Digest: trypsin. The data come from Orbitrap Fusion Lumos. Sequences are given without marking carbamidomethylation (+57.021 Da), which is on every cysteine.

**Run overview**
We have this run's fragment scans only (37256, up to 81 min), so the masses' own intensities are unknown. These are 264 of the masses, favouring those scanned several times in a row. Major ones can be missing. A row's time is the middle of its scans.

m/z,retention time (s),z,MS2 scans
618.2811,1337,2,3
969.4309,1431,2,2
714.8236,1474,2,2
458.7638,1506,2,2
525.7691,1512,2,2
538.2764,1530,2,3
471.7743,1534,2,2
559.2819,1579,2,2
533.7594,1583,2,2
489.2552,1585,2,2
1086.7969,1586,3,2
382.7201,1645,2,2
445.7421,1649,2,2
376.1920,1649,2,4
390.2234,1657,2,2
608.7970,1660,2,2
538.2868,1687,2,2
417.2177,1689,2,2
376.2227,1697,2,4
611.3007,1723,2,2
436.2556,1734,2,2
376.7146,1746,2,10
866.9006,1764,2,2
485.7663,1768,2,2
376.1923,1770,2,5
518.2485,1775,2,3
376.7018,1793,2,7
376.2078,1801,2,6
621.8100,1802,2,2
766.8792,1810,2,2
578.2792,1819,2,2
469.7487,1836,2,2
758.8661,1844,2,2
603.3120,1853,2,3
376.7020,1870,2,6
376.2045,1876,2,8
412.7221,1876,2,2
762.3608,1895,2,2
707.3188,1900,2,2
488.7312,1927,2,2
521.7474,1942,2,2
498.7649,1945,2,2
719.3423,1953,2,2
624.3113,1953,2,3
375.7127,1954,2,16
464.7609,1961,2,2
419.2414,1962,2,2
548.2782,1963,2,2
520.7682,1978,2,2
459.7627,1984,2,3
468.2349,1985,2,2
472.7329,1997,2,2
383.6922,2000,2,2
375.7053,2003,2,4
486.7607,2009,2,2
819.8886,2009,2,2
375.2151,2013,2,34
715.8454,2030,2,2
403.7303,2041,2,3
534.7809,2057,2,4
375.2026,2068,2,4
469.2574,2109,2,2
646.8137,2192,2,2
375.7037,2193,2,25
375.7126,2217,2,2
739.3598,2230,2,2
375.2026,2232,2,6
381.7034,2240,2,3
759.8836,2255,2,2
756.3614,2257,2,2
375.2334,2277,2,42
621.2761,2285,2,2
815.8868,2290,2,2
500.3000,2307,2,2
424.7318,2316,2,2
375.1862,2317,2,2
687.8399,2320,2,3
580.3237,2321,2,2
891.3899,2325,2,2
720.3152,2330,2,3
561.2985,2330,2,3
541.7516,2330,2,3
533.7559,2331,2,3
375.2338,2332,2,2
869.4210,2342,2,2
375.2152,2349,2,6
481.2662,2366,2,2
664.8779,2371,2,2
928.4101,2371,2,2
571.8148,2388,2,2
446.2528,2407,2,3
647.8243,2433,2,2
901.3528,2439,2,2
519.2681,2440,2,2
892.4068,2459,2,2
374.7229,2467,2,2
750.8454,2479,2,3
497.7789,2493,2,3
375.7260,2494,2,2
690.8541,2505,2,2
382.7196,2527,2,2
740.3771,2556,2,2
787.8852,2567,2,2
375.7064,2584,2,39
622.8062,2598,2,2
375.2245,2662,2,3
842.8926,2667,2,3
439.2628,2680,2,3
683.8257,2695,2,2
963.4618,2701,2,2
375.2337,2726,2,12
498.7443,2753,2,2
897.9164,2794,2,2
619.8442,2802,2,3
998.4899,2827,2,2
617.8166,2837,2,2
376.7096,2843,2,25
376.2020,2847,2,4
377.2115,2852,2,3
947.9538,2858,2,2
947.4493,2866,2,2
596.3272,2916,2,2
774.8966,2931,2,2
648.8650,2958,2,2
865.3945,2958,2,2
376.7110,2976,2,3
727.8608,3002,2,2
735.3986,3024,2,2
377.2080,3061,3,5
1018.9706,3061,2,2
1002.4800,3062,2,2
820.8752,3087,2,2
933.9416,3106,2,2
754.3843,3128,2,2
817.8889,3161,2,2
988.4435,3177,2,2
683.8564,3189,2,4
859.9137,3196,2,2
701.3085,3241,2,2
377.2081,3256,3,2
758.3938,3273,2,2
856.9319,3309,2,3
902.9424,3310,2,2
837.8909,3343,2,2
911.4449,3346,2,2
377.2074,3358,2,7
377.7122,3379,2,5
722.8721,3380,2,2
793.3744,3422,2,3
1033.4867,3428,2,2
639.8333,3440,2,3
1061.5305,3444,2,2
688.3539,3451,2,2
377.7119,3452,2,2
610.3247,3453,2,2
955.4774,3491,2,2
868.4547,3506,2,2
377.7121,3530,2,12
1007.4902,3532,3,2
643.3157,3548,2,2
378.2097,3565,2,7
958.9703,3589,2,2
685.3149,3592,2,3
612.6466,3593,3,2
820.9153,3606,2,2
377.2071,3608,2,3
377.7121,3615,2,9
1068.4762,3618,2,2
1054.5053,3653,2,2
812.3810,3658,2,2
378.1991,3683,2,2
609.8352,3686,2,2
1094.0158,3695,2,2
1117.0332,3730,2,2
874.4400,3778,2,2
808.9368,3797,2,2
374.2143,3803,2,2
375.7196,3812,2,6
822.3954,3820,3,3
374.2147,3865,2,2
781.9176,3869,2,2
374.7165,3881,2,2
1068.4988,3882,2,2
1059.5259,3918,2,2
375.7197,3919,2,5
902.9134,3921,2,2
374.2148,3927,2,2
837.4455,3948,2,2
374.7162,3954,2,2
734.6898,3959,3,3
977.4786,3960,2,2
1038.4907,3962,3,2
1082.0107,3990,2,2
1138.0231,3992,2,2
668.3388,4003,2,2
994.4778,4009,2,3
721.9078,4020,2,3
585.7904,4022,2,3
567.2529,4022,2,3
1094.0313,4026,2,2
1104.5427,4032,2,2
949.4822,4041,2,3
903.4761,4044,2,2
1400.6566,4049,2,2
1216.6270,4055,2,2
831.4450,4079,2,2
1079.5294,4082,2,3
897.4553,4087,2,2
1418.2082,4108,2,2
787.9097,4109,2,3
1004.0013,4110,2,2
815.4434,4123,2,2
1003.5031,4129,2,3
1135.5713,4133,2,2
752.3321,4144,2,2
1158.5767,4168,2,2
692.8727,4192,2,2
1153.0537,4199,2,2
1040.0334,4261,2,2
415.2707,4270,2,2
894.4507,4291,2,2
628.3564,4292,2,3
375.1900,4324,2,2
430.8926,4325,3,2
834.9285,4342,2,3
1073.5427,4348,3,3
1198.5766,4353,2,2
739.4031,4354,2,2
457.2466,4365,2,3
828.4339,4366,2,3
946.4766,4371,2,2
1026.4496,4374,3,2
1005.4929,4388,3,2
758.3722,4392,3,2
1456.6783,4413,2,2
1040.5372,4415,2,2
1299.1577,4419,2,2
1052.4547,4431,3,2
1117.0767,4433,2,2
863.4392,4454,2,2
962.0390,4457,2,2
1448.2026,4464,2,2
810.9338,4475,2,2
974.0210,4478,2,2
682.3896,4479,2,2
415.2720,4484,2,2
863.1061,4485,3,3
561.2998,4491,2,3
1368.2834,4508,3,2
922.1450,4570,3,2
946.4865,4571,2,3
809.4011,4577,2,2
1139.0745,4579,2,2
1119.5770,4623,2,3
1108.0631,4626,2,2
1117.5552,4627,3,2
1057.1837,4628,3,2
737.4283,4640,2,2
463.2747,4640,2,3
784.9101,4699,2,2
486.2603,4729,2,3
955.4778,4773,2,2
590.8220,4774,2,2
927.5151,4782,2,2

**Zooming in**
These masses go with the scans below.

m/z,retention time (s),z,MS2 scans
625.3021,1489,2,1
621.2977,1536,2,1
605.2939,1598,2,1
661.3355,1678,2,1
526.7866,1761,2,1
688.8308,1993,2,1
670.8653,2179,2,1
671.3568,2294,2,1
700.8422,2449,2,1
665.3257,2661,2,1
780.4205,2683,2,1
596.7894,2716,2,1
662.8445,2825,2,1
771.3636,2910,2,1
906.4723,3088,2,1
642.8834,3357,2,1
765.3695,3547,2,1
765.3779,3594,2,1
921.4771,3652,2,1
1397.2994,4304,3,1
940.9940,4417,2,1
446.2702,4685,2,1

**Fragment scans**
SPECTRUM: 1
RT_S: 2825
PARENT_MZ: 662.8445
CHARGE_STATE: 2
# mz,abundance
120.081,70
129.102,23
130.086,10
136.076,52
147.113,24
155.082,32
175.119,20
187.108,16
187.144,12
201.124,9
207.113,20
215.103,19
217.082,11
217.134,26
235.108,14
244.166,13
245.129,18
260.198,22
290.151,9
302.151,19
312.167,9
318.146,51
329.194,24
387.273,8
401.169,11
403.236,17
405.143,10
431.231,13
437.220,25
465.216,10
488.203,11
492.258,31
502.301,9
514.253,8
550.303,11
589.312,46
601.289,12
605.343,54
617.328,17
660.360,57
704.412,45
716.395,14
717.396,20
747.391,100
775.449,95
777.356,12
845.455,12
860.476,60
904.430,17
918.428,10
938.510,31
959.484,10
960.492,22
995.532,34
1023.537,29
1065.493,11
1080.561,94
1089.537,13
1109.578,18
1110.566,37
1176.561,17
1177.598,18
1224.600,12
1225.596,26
Peaks accounted for: 147.113 = y1+ +K | 260.198 = y2+ +I | 660.360 = y6+ | 747.391 = y7+ +S | 860.476 = y8+ +L | 1023.537 = y9+ +Y | 1080.561 = y10+ +G | 589.312 = y11++ +P | 245.129 = b2+ +FP | 302.151 = b3+ +G | 465.216 = b4+ +Y | 1065.493 = b10+ | 129.102 = y1-H2O+ | 130.086 = y1-NH3+ | 217.134 = a2+ | 437.220 = a4+ | 155.082 = internal PG | 201.124 = internal LS | 217.082 = internal SE | 318.146 = internal PGY | 401.169 = internal PSSE | 431.231 = internal PGYL | 514.253 = internal PSSEI | 120.081 = F immonium | 136.076 = Y immonium
Sequence: FPGYLSPSSEIK
Est. probability: 99%

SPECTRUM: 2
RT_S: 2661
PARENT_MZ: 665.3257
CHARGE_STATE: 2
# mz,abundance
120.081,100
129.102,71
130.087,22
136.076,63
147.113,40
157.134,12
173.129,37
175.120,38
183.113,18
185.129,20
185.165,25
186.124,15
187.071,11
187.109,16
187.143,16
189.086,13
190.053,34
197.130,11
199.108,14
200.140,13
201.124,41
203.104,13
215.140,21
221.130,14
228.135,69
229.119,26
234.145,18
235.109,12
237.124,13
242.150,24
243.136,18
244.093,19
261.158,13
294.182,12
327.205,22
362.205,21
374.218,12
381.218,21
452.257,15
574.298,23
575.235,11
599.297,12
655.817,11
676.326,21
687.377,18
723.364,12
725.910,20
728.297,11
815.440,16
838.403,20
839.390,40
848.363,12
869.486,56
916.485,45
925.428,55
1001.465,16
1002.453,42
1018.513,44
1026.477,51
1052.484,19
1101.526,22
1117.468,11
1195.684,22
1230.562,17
Peaks accounted for: 147.113 = y1+ +K | 294.182 = y2+ +F | 381.218 = y3+ +S | 452.257 = y4+ +A | 723.364 = y7+ +GDV | 838.403 = y8+ +D | 925.428 = y9+ +S | 1026.477 = y10+ +T | 1230.562 = y12+ +GF | 130.087 = y1-NH3+ | 129.102 = a2+ | 120.081 = F immonium
Sequence: VGFTSDGDVASFK
Est. probability: 99%
Probably co-isolated: INVYYNEATGGK (2+, m/z 664.83): 228.135 = b2+ | 261.158 = y3+ | 327.205 = b3+ | 362.205 = y4+ | 676.326 = y7+ | 839.390 = y8+ | 1002.453 = y9+ | 1101.526 = y10+

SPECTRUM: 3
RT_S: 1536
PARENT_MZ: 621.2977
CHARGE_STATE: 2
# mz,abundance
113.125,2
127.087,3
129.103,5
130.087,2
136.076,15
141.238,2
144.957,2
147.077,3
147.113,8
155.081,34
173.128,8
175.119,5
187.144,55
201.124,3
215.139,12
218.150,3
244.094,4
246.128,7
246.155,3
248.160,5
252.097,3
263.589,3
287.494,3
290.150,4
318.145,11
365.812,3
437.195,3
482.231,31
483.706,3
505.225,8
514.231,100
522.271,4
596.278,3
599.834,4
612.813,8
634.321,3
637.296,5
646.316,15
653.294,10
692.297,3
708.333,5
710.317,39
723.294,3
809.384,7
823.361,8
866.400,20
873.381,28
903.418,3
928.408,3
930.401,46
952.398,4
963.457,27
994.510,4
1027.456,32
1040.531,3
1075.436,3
Peaks accounted for: 147.113 = y1+ +K | 218.150 = y2+ +A | 596.278 = y6+ | 653.294 = y7+ +G | 710.317 = y8+ +G | 873.381 = y9+ +Y | 437.195 = y9++ | 930.401 = y10+ +G | 1027.456 = y11+ +P | 514.231 = y11++ | 215.139 = b2+ +TI | 646.316 = b7+ | 129.103 = y1-H2O+ | 130.087 = y1-NH3+ | 201.124 = y2-NH3+ | 318.145 = y7-H2O++ | 809.384 = y9-CH4SO+ | 866.400 = y10-CH4SO+ | 963.457 = y11-CH4SO+ | 482.231 = y11-CH4SO++ | 505.225 = y11-H2O++ | 187.144 = a2+ | 127.087 = internal PG-CO | 155.081 = internal PG | 136.076 = Y immonium
Sequence: TIPGYGGGM[+15.9949]SSAK
Est. probability: 99%

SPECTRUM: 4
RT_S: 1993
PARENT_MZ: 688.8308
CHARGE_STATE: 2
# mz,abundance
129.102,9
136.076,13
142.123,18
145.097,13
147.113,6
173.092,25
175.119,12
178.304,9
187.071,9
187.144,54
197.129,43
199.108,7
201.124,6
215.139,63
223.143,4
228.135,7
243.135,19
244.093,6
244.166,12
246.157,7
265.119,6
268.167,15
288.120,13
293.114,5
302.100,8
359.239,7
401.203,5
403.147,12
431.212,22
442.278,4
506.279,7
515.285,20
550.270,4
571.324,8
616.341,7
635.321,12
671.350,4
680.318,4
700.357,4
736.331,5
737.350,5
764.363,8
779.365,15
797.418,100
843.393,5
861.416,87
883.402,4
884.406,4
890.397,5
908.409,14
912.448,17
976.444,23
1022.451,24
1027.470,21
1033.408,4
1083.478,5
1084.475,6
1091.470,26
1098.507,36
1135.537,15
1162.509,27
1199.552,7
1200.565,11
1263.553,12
Peaks accounted for: 175.119 = y1+ +R | 246.157 = y2+ +A | 359.239 = y3+ +I | 506.279 = y4+ +M[+15.9949] | 635.321 = y5+ +E | 764.363 = y6+ +E | 861.416 = y7+ +P | 431.212 = y7++ | 976.444 = y8+ +D | 1091.470 = y9+ +D | 1162.509 = y10+ +A | 1263.553 = y11+ +T | 215.139 = b2+ +IT | 401.203 = b4+ +AD | 442.278 = y4-CH4SO+ | 571.324 = y5-CH4SO+ | 797.418 = y7-CH4SO+ | 912.448 = y8-CH4SO+ | 1027.470 = y9-CH4SO+ | 1098.507 = y10-CH4SO+ | 1199.552 = y11-CH4SO+ | 197.129 = b2-H2O+ | 268.167 = b3-H2O+ | 187.144 = a2+ | 145.097 = internal TA-CO | 173.092 = internal TA | 187.071 = internal AD | 288.120 = internal TAD | 302.100 = internal ADD | 403.147 = internal TADD | 1200.565 = y11-CH4SO+ M+1
Sequence: ITADDPEEM[+15.9949]IAR
Est. probability: 99%

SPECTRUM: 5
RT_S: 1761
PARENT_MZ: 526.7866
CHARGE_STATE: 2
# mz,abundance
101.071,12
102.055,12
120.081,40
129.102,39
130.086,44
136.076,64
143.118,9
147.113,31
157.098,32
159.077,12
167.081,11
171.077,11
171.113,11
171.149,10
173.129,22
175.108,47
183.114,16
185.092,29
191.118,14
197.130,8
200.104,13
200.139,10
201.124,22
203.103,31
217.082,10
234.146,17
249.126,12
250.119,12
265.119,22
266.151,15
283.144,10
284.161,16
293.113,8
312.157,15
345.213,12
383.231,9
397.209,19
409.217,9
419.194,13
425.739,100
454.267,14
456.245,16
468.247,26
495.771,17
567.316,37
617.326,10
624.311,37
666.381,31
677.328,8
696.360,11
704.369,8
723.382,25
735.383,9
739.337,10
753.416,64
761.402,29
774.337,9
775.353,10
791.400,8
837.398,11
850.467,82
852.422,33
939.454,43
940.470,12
Peaks accounted for: 147.113 = y1+ +K | 234.146 = y2+ +S | 397.209 = y3+ +Y | 468.247 = y4+ +A | 567.316 = y5+ +V | 284.161 = y5++ | 666.381 = y6+ +V | 753.416 = y7+ +S | 850.467 = y8+ +P | 425.739 = y8++ | 203.103 = b2+ +TT | 129.102 = y1-H2O+ | 130.086 = y1-NH3+ | 185.092 = b2-H2O+ | 175.108 = a2+ | 143.118 = internal VA-CO | 171.113 = internal VA | 383.231 = internal PSVV | 454.267 = internal PSVVA | 617.326 = internal PSVVAY | 136.076 = Y immonium
Sequence: TTPSVVAYSK
Est. probability: 99%

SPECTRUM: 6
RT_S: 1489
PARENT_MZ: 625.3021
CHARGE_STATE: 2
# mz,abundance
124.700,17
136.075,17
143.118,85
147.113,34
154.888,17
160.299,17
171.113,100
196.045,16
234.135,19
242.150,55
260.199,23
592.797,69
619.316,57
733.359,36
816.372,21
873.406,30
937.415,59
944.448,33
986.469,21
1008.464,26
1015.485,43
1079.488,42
Peaks accounted for: 147.113 = y1+ +K | 260.199 = y2+ +I | 619.316 = y5+ +PM[+15.9949]D | 733.359 = y6+ +N | 937.415 = y8+ +GM[+15.9949] | 1008.464 = y9+ +A | 1079.488 = y10+ +A | 171.113 = b2+ +AV | 242.150 = b3+ +A | 944.448 = y9-CH4SO+ | 1015.485 = y10-CH4SO+ | 143.118 = a2+
Sequence: AVAAGM[+15.9949]NPM[+15.9949]DIK
Est. probability: 99%

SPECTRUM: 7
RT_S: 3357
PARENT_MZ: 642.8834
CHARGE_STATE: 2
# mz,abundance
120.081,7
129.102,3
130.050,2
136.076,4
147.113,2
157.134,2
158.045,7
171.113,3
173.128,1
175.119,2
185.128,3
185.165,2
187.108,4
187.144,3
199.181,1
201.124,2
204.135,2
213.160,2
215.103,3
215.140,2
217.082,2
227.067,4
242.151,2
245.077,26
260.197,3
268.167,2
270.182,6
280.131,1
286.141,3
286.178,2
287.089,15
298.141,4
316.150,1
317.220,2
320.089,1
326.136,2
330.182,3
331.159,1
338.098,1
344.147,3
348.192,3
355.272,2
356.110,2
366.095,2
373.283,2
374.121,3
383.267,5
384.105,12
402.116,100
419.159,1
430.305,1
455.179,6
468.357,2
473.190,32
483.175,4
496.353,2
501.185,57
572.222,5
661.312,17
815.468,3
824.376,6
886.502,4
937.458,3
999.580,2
Peaks accounted for: 147.113 = y1+ +K | 204.135 = y2+ +G | 317.220 = y3+ +I | 430.305 = y4+ +L | 815.468 = y8+ | 886.502 = y9+ +A | 999.580 = y10+ +L | 185.128 = b2+ +AL | 286.178 = b3+ +T | 129.102 = y1-H2O+ | 187.108 = y2-NH3+ | 268.167 = b3-H2O+ | 157.134 = a2+
Sequence: ALTLAGNDVLIGK
Est. probability: 90%

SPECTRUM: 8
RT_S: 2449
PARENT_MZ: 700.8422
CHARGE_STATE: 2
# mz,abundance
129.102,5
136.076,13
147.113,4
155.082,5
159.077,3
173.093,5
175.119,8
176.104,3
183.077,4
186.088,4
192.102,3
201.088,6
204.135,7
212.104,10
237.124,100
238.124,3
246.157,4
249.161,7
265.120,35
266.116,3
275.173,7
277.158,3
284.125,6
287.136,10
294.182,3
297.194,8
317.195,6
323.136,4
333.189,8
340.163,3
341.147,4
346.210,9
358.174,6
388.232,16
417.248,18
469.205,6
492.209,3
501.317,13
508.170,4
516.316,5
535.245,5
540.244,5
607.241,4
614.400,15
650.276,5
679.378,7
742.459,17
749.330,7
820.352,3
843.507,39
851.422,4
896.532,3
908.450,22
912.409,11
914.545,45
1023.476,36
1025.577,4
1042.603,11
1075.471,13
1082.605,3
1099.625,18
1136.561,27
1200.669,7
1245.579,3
Peaks accounted for: 147.113 = y1+ +K | 204.135 = y2+ +G | 275.173 = y3+ +A | 346.210 = y4+ +A | 417.248 = y5+ +A | 516.316 = y6+ +V | 679.378 = y7+ +Y | 851.422 = y9+ +GD | 908.450 = y10+ +G | 1023.476 = y11+ +D | 1136.561 = y12+ +L | 265.120 = b2+ +TY | 129.102 = y1-H2O+ | 237.124 = a2+ | 249.161 = internal YL-CO | 277.158 = internal YL | 136.076 = Y immonium
Sequence: TYLDGGDYVAAAGK
Est. probability: 99%

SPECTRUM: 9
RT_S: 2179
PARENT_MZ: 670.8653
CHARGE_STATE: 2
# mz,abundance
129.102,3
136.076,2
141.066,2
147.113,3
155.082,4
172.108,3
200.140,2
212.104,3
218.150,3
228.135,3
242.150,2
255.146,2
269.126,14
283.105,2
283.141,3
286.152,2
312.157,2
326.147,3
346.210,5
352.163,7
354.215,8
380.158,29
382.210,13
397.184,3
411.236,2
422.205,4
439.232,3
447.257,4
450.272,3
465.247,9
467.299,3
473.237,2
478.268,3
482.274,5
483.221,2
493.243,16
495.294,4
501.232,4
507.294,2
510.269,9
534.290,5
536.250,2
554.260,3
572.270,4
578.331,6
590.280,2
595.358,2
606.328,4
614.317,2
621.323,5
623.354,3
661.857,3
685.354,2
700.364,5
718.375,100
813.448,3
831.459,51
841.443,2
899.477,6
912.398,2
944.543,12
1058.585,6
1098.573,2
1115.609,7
Peaks accounted for: 147.113 = y1+ +K | 218.150 = y2+ +A | 346.210 = y4+ +GA | 447.257 = y5+ +T | 534.290 = y6+ +S | 621.323 = y7+ +S | 718.375 = y8+ +P | 831.459 = y9+ +I | 944.543 = y10+ +I | 1058.585 = y11+ +N | 1115.609 = y12+ +G | 283.141 = b4+ | 397.184 = b5+ +N | 510.269 = b6+ +I | 623.354 = b7+ +I | 129.102 = y1-H2O+ | 200.140 = y2-H2O+ | 700.364 = y8-H2O+ | 813.448 = y9-H2O+ | 1098.573 = y12-NH3+ | 380.158 = b5-NH3+ | 493.243 = b6-NH3+ | 606.328 = b7-NH3+ | 255.146 = a4+ | 482.274 = a6+ | 595.358 = a7+ | 661.857 = prec-H2O++ | 155.082 = internal GP | 212.104 = internal GPG | 228.135 = internal NI | 269.126 = internal PGN | 326.147 = internal GPGN | 382.210 = internal PGNI | 495.294 = internal PGNII | 501.232 = internal PSSTGA
Sequence: AGPGNIIPSSTGAAK
Est. probability: 99%

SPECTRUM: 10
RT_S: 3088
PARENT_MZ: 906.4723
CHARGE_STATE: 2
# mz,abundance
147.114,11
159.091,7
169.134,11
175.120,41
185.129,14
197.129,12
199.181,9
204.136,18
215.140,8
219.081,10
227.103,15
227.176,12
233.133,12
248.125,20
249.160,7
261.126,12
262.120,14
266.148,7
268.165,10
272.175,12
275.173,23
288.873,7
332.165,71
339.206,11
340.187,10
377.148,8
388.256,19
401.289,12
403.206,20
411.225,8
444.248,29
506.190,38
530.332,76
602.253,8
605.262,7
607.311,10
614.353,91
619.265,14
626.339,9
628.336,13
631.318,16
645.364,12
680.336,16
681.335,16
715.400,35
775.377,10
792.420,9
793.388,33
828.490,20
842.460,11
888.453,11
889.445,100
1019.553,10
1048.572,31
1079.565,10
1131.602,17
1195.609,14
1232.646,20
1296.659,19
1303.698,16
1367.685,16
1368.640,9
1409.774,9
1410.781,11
Peaks accounted for: 147.114 = y1+ +K | 204.136 = y2+ +G | 275.173 = y3+ +A | 388.256 = y4+ +I | 614.353 = y6+ +PE | 715.400 = y7+ +T | 828.490 = y8+ +I | 1048.572 = y10+ +GY | 1195.609 = y11+ +M[+15.9949] | 1296.659 = y12+ +T | 1367.685 = y13+ +A | 185.129 = b2+ +IA | 332.165 = b3+ +M[+15.9949] | 1303.698 = y13-CH4SO+ | 268.165 = b3-CH4SO+ | 340.187 = internal PEI | 377.148 = internal ATM[+15.9949]G | 403.206 = internal AM[+15.9949]LA | 411.225 = internal PEIA
Sequence: IAM[+15.9949]LATM[+15.9949]GYITPEIAGK
Est. probability: 99%

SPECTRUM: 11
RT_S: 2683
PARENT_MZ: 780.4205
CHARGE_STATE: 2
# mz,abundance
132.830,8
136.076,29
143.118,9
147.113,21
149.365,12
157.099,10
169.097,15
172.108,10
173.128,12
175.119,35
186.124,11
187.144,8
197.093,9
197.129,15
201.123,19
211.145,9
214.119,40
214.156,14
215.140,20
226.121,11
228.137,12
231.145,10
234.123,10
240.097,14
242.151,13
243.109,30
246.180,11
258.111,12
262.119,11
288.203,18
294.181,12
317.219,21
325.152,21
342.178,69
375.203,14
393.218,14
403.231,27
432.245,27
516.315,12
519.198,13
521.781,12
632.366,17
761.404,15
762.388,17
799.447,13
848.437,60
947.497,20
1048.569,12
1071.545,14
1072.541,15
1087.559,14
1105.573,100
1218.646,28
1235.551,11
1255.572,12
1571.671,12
Peaks accounted for: 147.113 = y1+ +K | 246.180 = y2+ +V | 317.219 = y3+ +A | 432.245 = y4+ +D | 632.366 = y6+ +SI | 761.404 = y7+ +E | 848.437 = y8+ +S | 947.497 = y9+ +V | 1048.569 = y10+ +T | 1105.573 = y11+ +G | 1218.646 = y12+ +I | 214.119 = b2+ +VN | 342.178 = b3+ +Q | 1087.559 = y11-H2O+ | 197.093 = b2-NH3+ | 325.152 = b3-NH3+ | 186.124 = a2+ | 173.128 = internal TV-CO | 201.123 = internal TV | 214.156 = internal QI-CO | 242.151 = internal QI | 243.109 = internal NQ
Sequence: VNQIGTVSESIDAVK
Est. probability: 99%

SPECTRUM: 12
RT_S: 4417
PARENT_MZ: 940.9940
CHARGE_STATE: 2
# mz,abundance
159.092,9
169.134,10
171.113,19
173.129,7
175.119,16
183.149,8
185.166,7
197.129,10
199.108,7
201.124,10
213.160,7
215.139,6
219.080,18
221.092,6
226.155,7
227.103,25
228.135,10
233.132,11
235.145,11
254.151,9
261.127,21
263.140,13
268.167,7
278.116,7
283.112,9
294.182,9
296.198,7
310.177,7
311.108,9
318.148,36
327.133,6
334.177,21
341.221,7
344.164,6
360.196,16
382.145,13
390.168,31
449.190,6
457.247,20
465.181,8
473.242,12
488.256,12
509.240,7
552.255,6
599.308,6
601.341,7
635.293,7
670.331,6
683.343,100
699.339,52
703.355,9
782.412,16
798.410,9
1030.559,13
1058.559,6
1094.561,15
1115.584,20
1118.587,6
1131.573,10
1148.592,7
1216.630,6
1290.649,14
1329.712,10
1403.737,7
Peaks accounted for: 294.182 = y2+ +FK | 457.247 = y3+ +Y | 683.343 = y5+ +PE | 782.412 = y6+ +V | 1058.559 = y8+ +YI | 1115.584 = y9+ +G | 1329.712 = y11+ +TI | 552.255 = b5+ | 488.256 = b5-CH4SO+ | 635.293 = b6-H2O+ | 334.177 = internal IGY | 382.145 = internal SM[+15.9949]F | 390.168 = internal PEY
Sequence: VSM[+15.9949]FATIGYIVPEYFK
Est. probability: 85%
Other candidates: another sequence or form, probability 15%

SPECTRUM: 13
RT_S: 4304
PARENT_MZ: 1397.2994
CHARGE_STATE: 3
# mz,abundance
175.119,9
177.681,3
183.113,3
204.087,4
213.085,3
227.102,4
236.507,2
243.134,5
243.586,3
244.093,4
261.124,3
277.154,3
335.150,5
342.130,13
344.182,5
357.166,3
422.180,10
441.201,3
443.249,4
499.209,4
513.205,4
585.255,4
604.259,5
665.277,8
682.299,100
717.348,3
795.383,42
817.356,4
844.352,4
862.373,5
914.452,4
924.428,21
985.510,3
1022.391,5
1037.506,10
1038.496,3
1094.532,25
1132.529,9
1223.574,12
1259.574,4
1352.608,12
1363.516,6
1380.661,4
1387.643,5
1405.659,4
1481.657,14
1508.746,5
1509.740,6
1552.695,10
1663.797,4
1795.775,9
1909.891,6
Peaks accounted for: 175.119 = y1+ +R | 335.150 = y2+ +C | 422.180 = y3+ +S | 682.299 = y5+ +PY | 795.383 = y6+ +L | 924.428 = y7+ +E | 1037.506 = y8+ +L | 1094.532 = y9+ +G | 1223.574 = y10+ +E | 1352.608 = y11+ +E | 1481.657 = y12+ +E | 1552.695 = y13+ +A | 1795.775 = y15+ +DQ | 443.249 = b4+ | 914.452 = b9+ | 1405.659 = b13+ | 665.277 = y5-NH3+ | 183.113 = b2-H2O+ | 1259.574 = b12-NH3+ | 1387.643 = b13-H2O+ | 213.085 = internal PD | 227.102 = internal PE | 243.134 = internal LE | 244.093 = internal DQ | 261.124 = internal PY | 277.154 = internal YI | 342.130 = internal PED | 344.182 = internal TLE | 441.201 = internal PEDV | 604.259 = internal PEDVY | 717.348 = internal PEDVYI
Sequence: VTLETPDGTQSFECPEDVYILDQAEEEGLELPYSCR
Est. probability: 90%

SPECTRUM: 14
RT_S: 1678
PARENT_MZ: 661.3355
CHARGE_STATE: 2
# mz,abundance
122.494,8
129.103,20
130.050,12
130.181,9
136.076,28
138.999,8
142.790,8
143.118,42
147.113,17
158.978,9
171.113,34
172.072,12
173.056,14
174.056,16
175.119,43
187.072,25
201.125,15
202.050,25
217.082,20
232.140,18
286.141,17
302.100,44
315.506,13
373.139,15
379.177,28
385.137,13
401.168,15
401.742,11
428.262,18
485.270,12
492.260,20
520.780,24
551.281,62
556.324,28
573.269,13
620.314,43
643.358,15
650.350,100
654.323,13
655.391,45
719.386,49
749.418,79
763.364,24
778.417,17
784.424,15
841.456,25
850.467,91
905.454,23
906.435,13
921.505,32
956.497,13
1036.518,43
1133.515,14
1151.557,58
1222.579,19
Peaks accounted for: 175.119 = y1+ +R | 551.281 = y5+ | 650.350 = y6+ +V | 749.418 = y7+ +V | 850.467 = y8+ +T | 921.505 = y9+ +A | 1151.557 = y11+ +DN[+0.9840] | 171.113 = b2+ +VA | 286.141 = b3+ +D | 401.168 = b4+ +N[+0.9840] | 143.118 = a2+ | 187.072 = internal AD | 201.125 = internal TV | 302.100 = internal ADN[+0.9840] | 373.139 = internal ADN[+0.9840]A
Sequence: VADN[+0.9840]ATVVSTSTR
Est. probability: 99%

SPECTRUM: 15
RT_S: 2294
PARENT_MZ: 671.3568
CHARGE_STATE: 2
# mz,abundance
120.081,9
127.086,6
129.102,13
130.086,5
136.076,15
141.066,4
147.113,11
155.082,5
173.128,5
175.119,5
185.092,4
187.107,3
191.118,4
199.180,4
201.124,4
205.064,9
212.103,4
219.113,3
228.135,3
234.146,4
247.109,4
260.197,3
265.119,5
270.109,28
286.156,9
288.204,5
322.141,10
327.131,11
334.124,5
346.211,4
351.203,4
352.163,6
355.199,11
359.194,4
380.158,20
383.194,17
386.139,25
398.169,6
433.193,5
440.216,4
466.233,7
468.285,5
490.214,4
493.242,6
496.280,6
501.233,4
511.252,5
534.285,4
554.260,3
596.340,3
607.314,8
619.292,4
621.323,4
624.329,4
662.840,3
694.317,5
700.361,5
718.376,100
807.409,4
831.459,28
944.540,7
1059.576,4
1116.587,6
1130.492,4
Relative to scan 9, the neutral mass is about 0.98 Da heavier. The peaks in common include scan 9's y1+, y4+, y6+, y7+, y8+, y9+ and y10+. Shifted by that mass: that scan's b5+ to 398.169, b6+ to 511.252, b7+ to 624.329, y11+ to 1059.576, y12+ to 1116.587.
Peaks accounted for: 147.113 = y1+ +K | 346.211 = y4+ +GAA | 534.285 = y6+ +ST | 621.323 = y7+ +S | 718.376 = y8+ +P | 831.459 = y9+ +I | 944.540 = y10+ +I | 1059.576 = y11+ +N[+0.9840] | 1116.587 = y12+ +G | 607.314 = y13++ +P | 398.169 = b5+ | 511.252 = b6+ +I | 624.329 = b7+ +I | 129.102 = y1-H2O+ | 130.086 = y1-NH3+ | 201.124 = y2-NH3+ | 700.361 = y8-H2O+ | 380.158 = b5-H2O+ | 493.242 = b6-H2O+ | 596.340 = a7+ | 662.840 = prec-NH3++ | 127.086 = internal GP-CO | 155.082 = internal GP | 185.092 = internal PS | 212.103 = internal GPG | 270.109 = internal PGN[+0.9840] | 327.131 = internal GPGN[+0.9840] | 383.194 = internal PGN[+0.9840]I | 496.280 = internal PGN[+0.9840]II | 501.233 = internal PSSTGA
Sequence: AGPGN[+0.9840]IIPSSTGAAK
Est. probability: 99%

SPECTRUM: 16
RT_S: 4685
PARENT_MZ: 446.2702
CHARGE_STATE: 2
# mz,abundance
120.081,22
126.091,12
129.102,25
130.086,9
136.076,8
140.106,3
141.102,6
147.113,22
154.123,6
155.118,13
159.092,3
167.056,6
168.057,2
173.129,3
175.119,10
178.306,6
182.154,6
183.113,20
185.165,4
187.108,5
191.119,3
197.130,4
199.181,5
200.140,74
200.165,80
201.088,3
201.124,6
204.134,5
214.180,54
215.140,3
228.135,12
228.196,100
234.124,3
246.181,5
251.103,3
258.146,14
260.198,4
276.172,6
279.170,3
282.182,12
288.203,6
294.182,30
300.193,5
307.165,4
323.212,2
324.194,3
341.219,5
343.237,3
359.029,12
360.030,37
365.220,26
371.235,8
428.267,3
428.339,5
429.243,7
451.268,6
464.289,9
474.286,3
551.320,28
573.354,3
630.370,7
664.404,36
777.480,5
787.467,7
Peaks accounted for: 147.113 = y1+ +K | 294.182 = y2+ +F | 365.220 = y3+ +A | 464.289 = y4+ +V | 551.320 = y5+ +S | 664.404 = y6+ +L | 228.135 = b2+ +NL | 341.219 = b3+ +L | 129.102 = y1-H2O+ | 130.086 = y1-NH3+ | 276.172 = y2-H2O+ | 323.212 = b3-H2O+ | 324.194 = b3-NH3+ | 200.140 = a2+ | 258.146 = internal SVA | 282.182 = internal LSV-H2O | 300.193 = internal LSV | 120.081 = F immonium
Sequence: NLLSVAFK
Est. probability: 98%

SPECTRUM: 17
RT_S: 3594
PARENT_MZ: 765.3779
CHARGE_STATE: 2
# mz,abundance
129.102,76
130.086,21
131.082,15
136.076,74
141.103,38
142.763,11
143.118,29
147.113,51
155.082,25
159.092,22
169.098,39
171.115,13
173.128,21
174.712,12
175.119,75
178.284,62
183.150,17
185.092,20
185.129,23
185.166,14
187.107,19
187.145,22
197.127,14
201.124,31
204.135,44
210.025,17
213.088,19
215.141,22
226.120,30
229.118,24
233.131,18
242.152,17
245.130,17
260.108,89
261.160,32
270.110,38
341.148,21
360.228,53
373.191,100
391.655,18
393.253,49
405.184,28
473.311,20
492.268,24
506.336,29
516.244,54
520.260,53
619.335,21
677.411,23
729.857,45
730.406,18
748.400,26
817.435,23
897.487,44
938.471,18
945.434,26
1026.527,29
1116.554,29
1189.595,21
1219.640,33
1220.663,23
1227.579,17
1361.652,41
Peaks accounted for: 147.113 = y1+ +K | 204.135 = y2+ +G | 360.228 = y4+ +GV | 473.311 = y5+ +L | 677.411 = y7+ +GF | 897.487 = y9+ +GY | 1026.527 = y10+ +E | 1189.595 = y11+ +Y | 1361.652 = y13+ +GD | 729.857 = y14++ +P | 169.098 = b2+ +AP | 226.120 = b3+ +G | 341.148 = b4+ +D | 129.102 = y1-H2O+ | 130.086 = y1-NH3+ | 187.107 = y2-NH3+ | 141.103 = a2+ | 270.110 = internal PGD | 136.076 = Y immonium
Sequence: APGDYEGYGFLGVGK
Est. probability: 90%

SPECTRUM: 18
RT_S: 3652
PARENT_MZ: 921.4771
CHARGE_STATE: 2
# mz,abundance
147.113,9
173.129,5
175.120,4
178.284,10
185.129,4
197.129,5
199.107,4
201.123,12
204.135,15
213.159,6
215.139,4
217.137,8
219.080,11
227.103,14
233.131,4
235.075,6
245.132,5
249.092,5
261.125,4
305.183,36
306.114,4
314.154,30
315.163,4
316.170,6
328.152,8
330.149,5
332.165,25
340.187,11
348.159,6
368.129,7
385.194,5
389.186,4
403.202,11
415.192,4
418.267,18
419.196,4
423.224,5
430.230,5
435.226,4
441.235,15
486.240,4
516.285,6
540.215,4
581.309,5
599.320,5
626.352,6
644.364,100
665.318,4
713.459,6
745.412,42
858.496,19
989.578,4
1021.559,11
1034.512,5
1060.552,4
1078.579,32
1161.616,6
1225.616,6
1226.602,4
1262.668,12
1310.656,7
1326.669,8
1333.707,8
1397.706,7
Peaks accounted for: 147.113 = y1+ +K | 204.135 = y2+ +G | 305.183 = y3+ +T | 418.267 = y4+ +I | 644.364 = y6+ +PE | 745.412 = y7+ +T | 858.496 = y8+ +I | 1021.559 = y9+ +Y | 1078.579 = y10+ +G | 1225.616 = y11+ +M[+15.9949] | 1326.669 = y12+ +T | 1397.706 = y13+ +A | 201.123 = b2+ +IS | 332.165 = b3+ +M | 516.285 = b5+ +LA | 626.352 = y6-H2O+ | 1161.616 = y11-CH4SO+ | 1262.668 = y12-CH4SO+ | 1333.707 = y13-CH4SO+ | 314.154 = b3-H2O+ | 599.320 = b6-H2O+ | 173.129 = a2+ | 185.129 = internal LA | 197.129 = internal IT-H2O | 199.107 = internal TP | 215.139 = internal IT | 217.137 = internal ML-CO | 219.080 = internal SM | 227.103 = internal PE | 245.132 = internal ML | 249.092 = internal TM[+15.9949] | 306.114 = internal TM[+15.9949]G | 316.170 = internal MLA | 328.152 = internal TPE | 340.187 = internal PEI | 368.129 = internal M[+15.9949]GY | 403.202 = internal SMLA | 435.226 = internal GYIT | 441.235 = internal ITPE
Sequence: ISMLATM[+15.9949]GYITPEITGK
Est. probability: 99%

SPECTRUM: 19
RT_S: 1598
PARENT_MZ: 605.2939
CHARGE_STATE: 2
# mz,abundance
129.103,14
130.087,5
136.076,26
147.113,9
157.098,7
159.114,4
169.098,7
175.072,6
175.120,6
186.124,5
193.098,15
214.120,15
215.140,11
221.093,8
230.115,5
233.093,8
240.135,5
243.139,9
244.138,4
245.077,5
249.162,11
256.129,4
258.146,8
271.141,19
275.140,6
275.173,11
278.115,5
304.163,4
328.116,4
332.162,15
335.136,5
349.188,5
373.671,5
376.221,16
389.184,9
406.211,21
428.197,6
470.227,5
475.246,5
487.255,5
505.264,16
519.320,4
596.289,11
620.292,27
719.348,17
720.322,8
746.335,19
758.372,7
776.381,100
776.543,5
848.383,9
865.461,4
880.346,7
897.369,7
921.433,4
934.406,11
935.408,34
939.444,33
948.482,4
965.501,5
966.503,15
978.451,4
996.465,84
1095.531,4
Peaks accounted for: 147.113 = y1+ +K | 275.173 = y2+ +Q | 376.221 = y3+ +T | 505.264 = y4+ +E | 620.292 = y5+ +D | 776.381 = y7+ +GV | 939.444 = y8+ +Y | 470.227 = y8++ | 996.465 = y9+ +G | 1095.531 = y10+ +V | 214.120 = b3+ +GGV | 271.141 = b4+ +G | 935.408 = b10+ | 129.103 = y1-H2O+ | 130.087 = y1-NH3+ | 258.146 = y2-NH3+ | 487.255 = y4-H2O+ | 758.372 = y7-H2O+ | 921.433 = y8-H2O+ | 978.451 = y9-H2O+ | 186.124 = a3+ | 596.289 = prec-H2O++ | 157.098 = internal GV | 193.098 = internal GY-CO | 221.093 = internal GY | 230.115 = internal TQ | 245.077 = internal DE | 278.115 = internal GYG | 136.076 = Y immonium
Sequence: GGVGYGVDETQK
Est. probability: 99%

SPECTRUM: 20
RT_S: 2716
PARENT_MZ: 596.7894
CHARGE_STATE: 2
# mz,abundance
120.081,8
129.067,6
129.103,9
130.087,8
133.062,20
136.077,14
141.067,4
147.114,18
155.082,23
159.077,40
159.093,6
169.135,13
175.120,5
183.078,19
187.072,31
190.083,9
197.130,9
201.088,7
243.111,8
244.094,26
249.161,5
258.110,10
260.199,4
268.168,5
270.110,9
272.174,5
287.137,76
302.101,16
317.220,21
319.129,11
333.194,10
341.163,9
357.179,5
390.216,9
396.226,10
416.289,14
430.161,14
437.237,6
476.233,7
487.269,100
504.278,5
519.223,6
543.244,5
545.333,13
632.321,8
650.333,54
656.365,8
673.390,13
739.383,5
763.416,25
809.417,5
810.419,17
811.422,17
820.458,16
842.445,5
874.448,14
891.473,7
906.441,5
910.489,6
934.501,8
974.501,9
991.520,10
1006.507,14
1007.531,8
Peaks accounted for: 147.114 = y1+ +K | 333.194 = y2+ +W | 390.216 = y3+ +G | 487.269 = y4+ +P | 650.333 = y5+ +Y | 763.416 = y6+ +I | 891.473 = y7+ +Q | 1006.507 = y8+ +D | 187.072 = b2+ +DA | 302.101 = b3+ +D | 430.161 = b4+ +Q | 543.244 = b5+ +I | 129.103 = y1-H2O+ | 130.087 = y1-NH3+ | 874.448 = y7-NH3+ | 159.077 = a2+ | 155.082 = internal PG | 244.094 = internal DQ | 341.163 = internal PGW | 357.179 = internal DQI | 136.077 = Y immonium | 159.093 = W immonium
Sequence: DADQIYPGWK
Est. probability: 99%

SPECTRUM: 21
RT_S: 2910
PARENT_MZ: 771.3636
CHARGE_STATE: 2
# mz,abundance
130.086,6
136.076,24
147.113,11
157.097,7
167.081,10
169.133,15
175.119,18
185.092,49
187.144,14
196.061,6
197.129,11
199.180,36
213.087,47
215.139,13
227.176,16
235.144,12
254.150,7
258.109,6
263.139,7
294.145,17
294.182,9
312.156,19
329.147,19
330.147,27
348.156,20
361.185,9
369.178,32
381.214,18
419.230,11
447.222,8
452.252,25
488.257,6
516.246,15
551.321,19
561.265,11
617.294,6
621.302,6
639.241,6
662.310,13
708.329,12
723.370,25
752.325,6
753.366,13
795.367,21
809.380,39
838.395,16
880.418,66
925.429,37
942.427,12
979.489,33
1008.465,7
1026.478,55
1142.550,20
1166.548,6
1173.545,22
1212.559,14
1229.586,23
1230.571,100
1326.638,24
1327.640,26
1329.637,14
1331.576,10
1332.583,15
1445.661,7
Against scan 2, the neutral mass is about 212.08 Da heavier. Shared peaks include scan 2's y2+, y3+, y4+, y7+, y8+, y9+, y10+ and y12+.
Peaks accounted for: 147.113 = y1+ +K | 294.182 = y2+ +F | 381.214 = y3+ +S | 452.252 = y4+ +A | 551.321 = y5+ +V | 723.370 = y7+ +GD | 838.395 = y8+ +D | 925.429 = y9+ +S | 1026.478 = y10+ +T | 1173.545 = y11+ +F | 1230.571 = y12+ +G | 1329.637 = y13+ +V | 213.087 = b2+ +DP | 312.156 = b3+ +V | 369.178 = b4+ +G | 516.246 = b5+ +F | 617.294 = b6+ +T | 130.086 = y1-NH3+ | 1008.465 = y10-H2O+ | 1212.559 = y12-H2O+ | 294.145 = b3-H2O+ | 185.092 = a2+ | 157.097 = internal VG | 169.133 = internal PV-CO | 197.129 = internal PV | 254.150 = internal PVG
Sequence: DPVGFTSDGDVASFK
Est. probability: 99%

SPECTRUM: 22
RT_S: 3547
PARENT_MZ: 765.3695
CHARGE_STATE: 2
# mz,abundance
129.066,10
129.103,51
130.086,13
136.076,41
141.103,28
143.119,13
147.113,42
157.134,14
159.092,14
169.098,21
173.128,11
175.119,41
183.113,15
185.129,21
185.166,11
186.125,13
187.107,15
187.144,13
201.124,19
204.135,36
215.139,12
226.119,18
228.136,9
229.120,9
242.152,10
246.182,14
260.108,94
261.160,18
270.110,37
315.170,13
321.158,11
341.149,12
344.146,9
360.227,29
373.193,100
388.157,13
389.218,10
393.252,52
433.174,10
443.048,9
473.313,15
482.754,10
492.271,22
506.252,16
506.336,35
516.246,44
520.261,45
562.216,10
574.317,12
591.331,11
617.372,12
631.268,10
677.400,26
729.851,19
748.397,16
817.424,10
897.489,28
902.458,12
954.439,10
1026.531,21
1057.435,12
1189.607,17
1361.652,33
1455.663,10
Same precursor as scan 17. Shared peaks include scan 17's y4+, y5+, y7+, y9+, y10+, y11+, y13+ and y14++.
Peaks accounted for: 147.113 = y1+ +K | 204.135 = y2+ +G | 360.227 = y4+ +GV | 473.313 = y5+ +L | 677.400 = y7+ +GF | 897.489 = y9+ +GY | 1026.531 = y10+ +E | 1189.607 = y11+ +Y | 1361.652 = y13+ +GD | 729.851 = y14++ +P | 169.098 = b2+ +AP | 226.119 = b3+ +G | 341.149 = b4+ +D | 1057.435 = b10+ | 129.103 = y1-H2O+ | 130.086 = y1-NH3+ | 186.125 = y2-H2O+ | 187.107 = y2-NH3+ | 141.103 = a2+ | 270.110 = internal PGD | 433.174 = internal PGDY | 562.216 = internal PGDYE | 136.076 = Y immonium
Sequence: APGDYEGYGFLGVGK
Est. probability: 99%

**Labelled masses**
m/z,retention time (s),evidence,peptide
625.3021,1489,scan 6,AVAAGM[+15.9949]NPM[+15.9949]DIK
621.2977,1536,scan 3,TIPGYGGGM[+15.9949]SSAK
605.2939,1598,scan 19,GGVGYGVDETQK
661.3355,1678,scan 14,VADN[+0.9840]ATVVSTSTR
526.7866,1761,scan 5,TTPSVVAYSK
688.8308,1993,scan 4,ITADDPEEM[+15.9949]IAR
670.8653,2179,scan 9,AGPGNIIPSSTGAAK
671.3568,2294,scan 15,AGPGN[+0.9840]IIPSSTGAAK
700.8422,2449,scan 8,TYLDGGDYVAAAGK
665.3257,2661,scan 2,VGFTSDGDVASFK
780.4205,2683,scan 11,VNQIGTVSESIDAVK
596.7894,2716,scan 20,DADQIYPGWK
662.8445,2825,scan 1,FPGYLSPSSEIK
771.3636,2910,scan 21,DPVGFTSDGDVASFK
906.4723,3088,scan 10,IAM[+15.9949]LATM[+15.9949]GYITPEIAGK
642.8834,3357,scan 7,ALTLAGNDVLIGK
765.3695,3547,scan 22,APGDYEGYGFLGVGK
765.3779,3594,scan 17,APGDYEGYGFLGVGK
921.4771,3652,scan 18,ISMLATM[+15.9949]GYITPEITGK
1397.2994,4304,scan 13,VTLETPDGTQSFECPEDVYILDQAEEEGLELPYSCR
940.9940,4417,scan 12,VSM[+15.9949]FATIGYIVPEYFK
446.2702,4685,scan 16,NLLSVAFK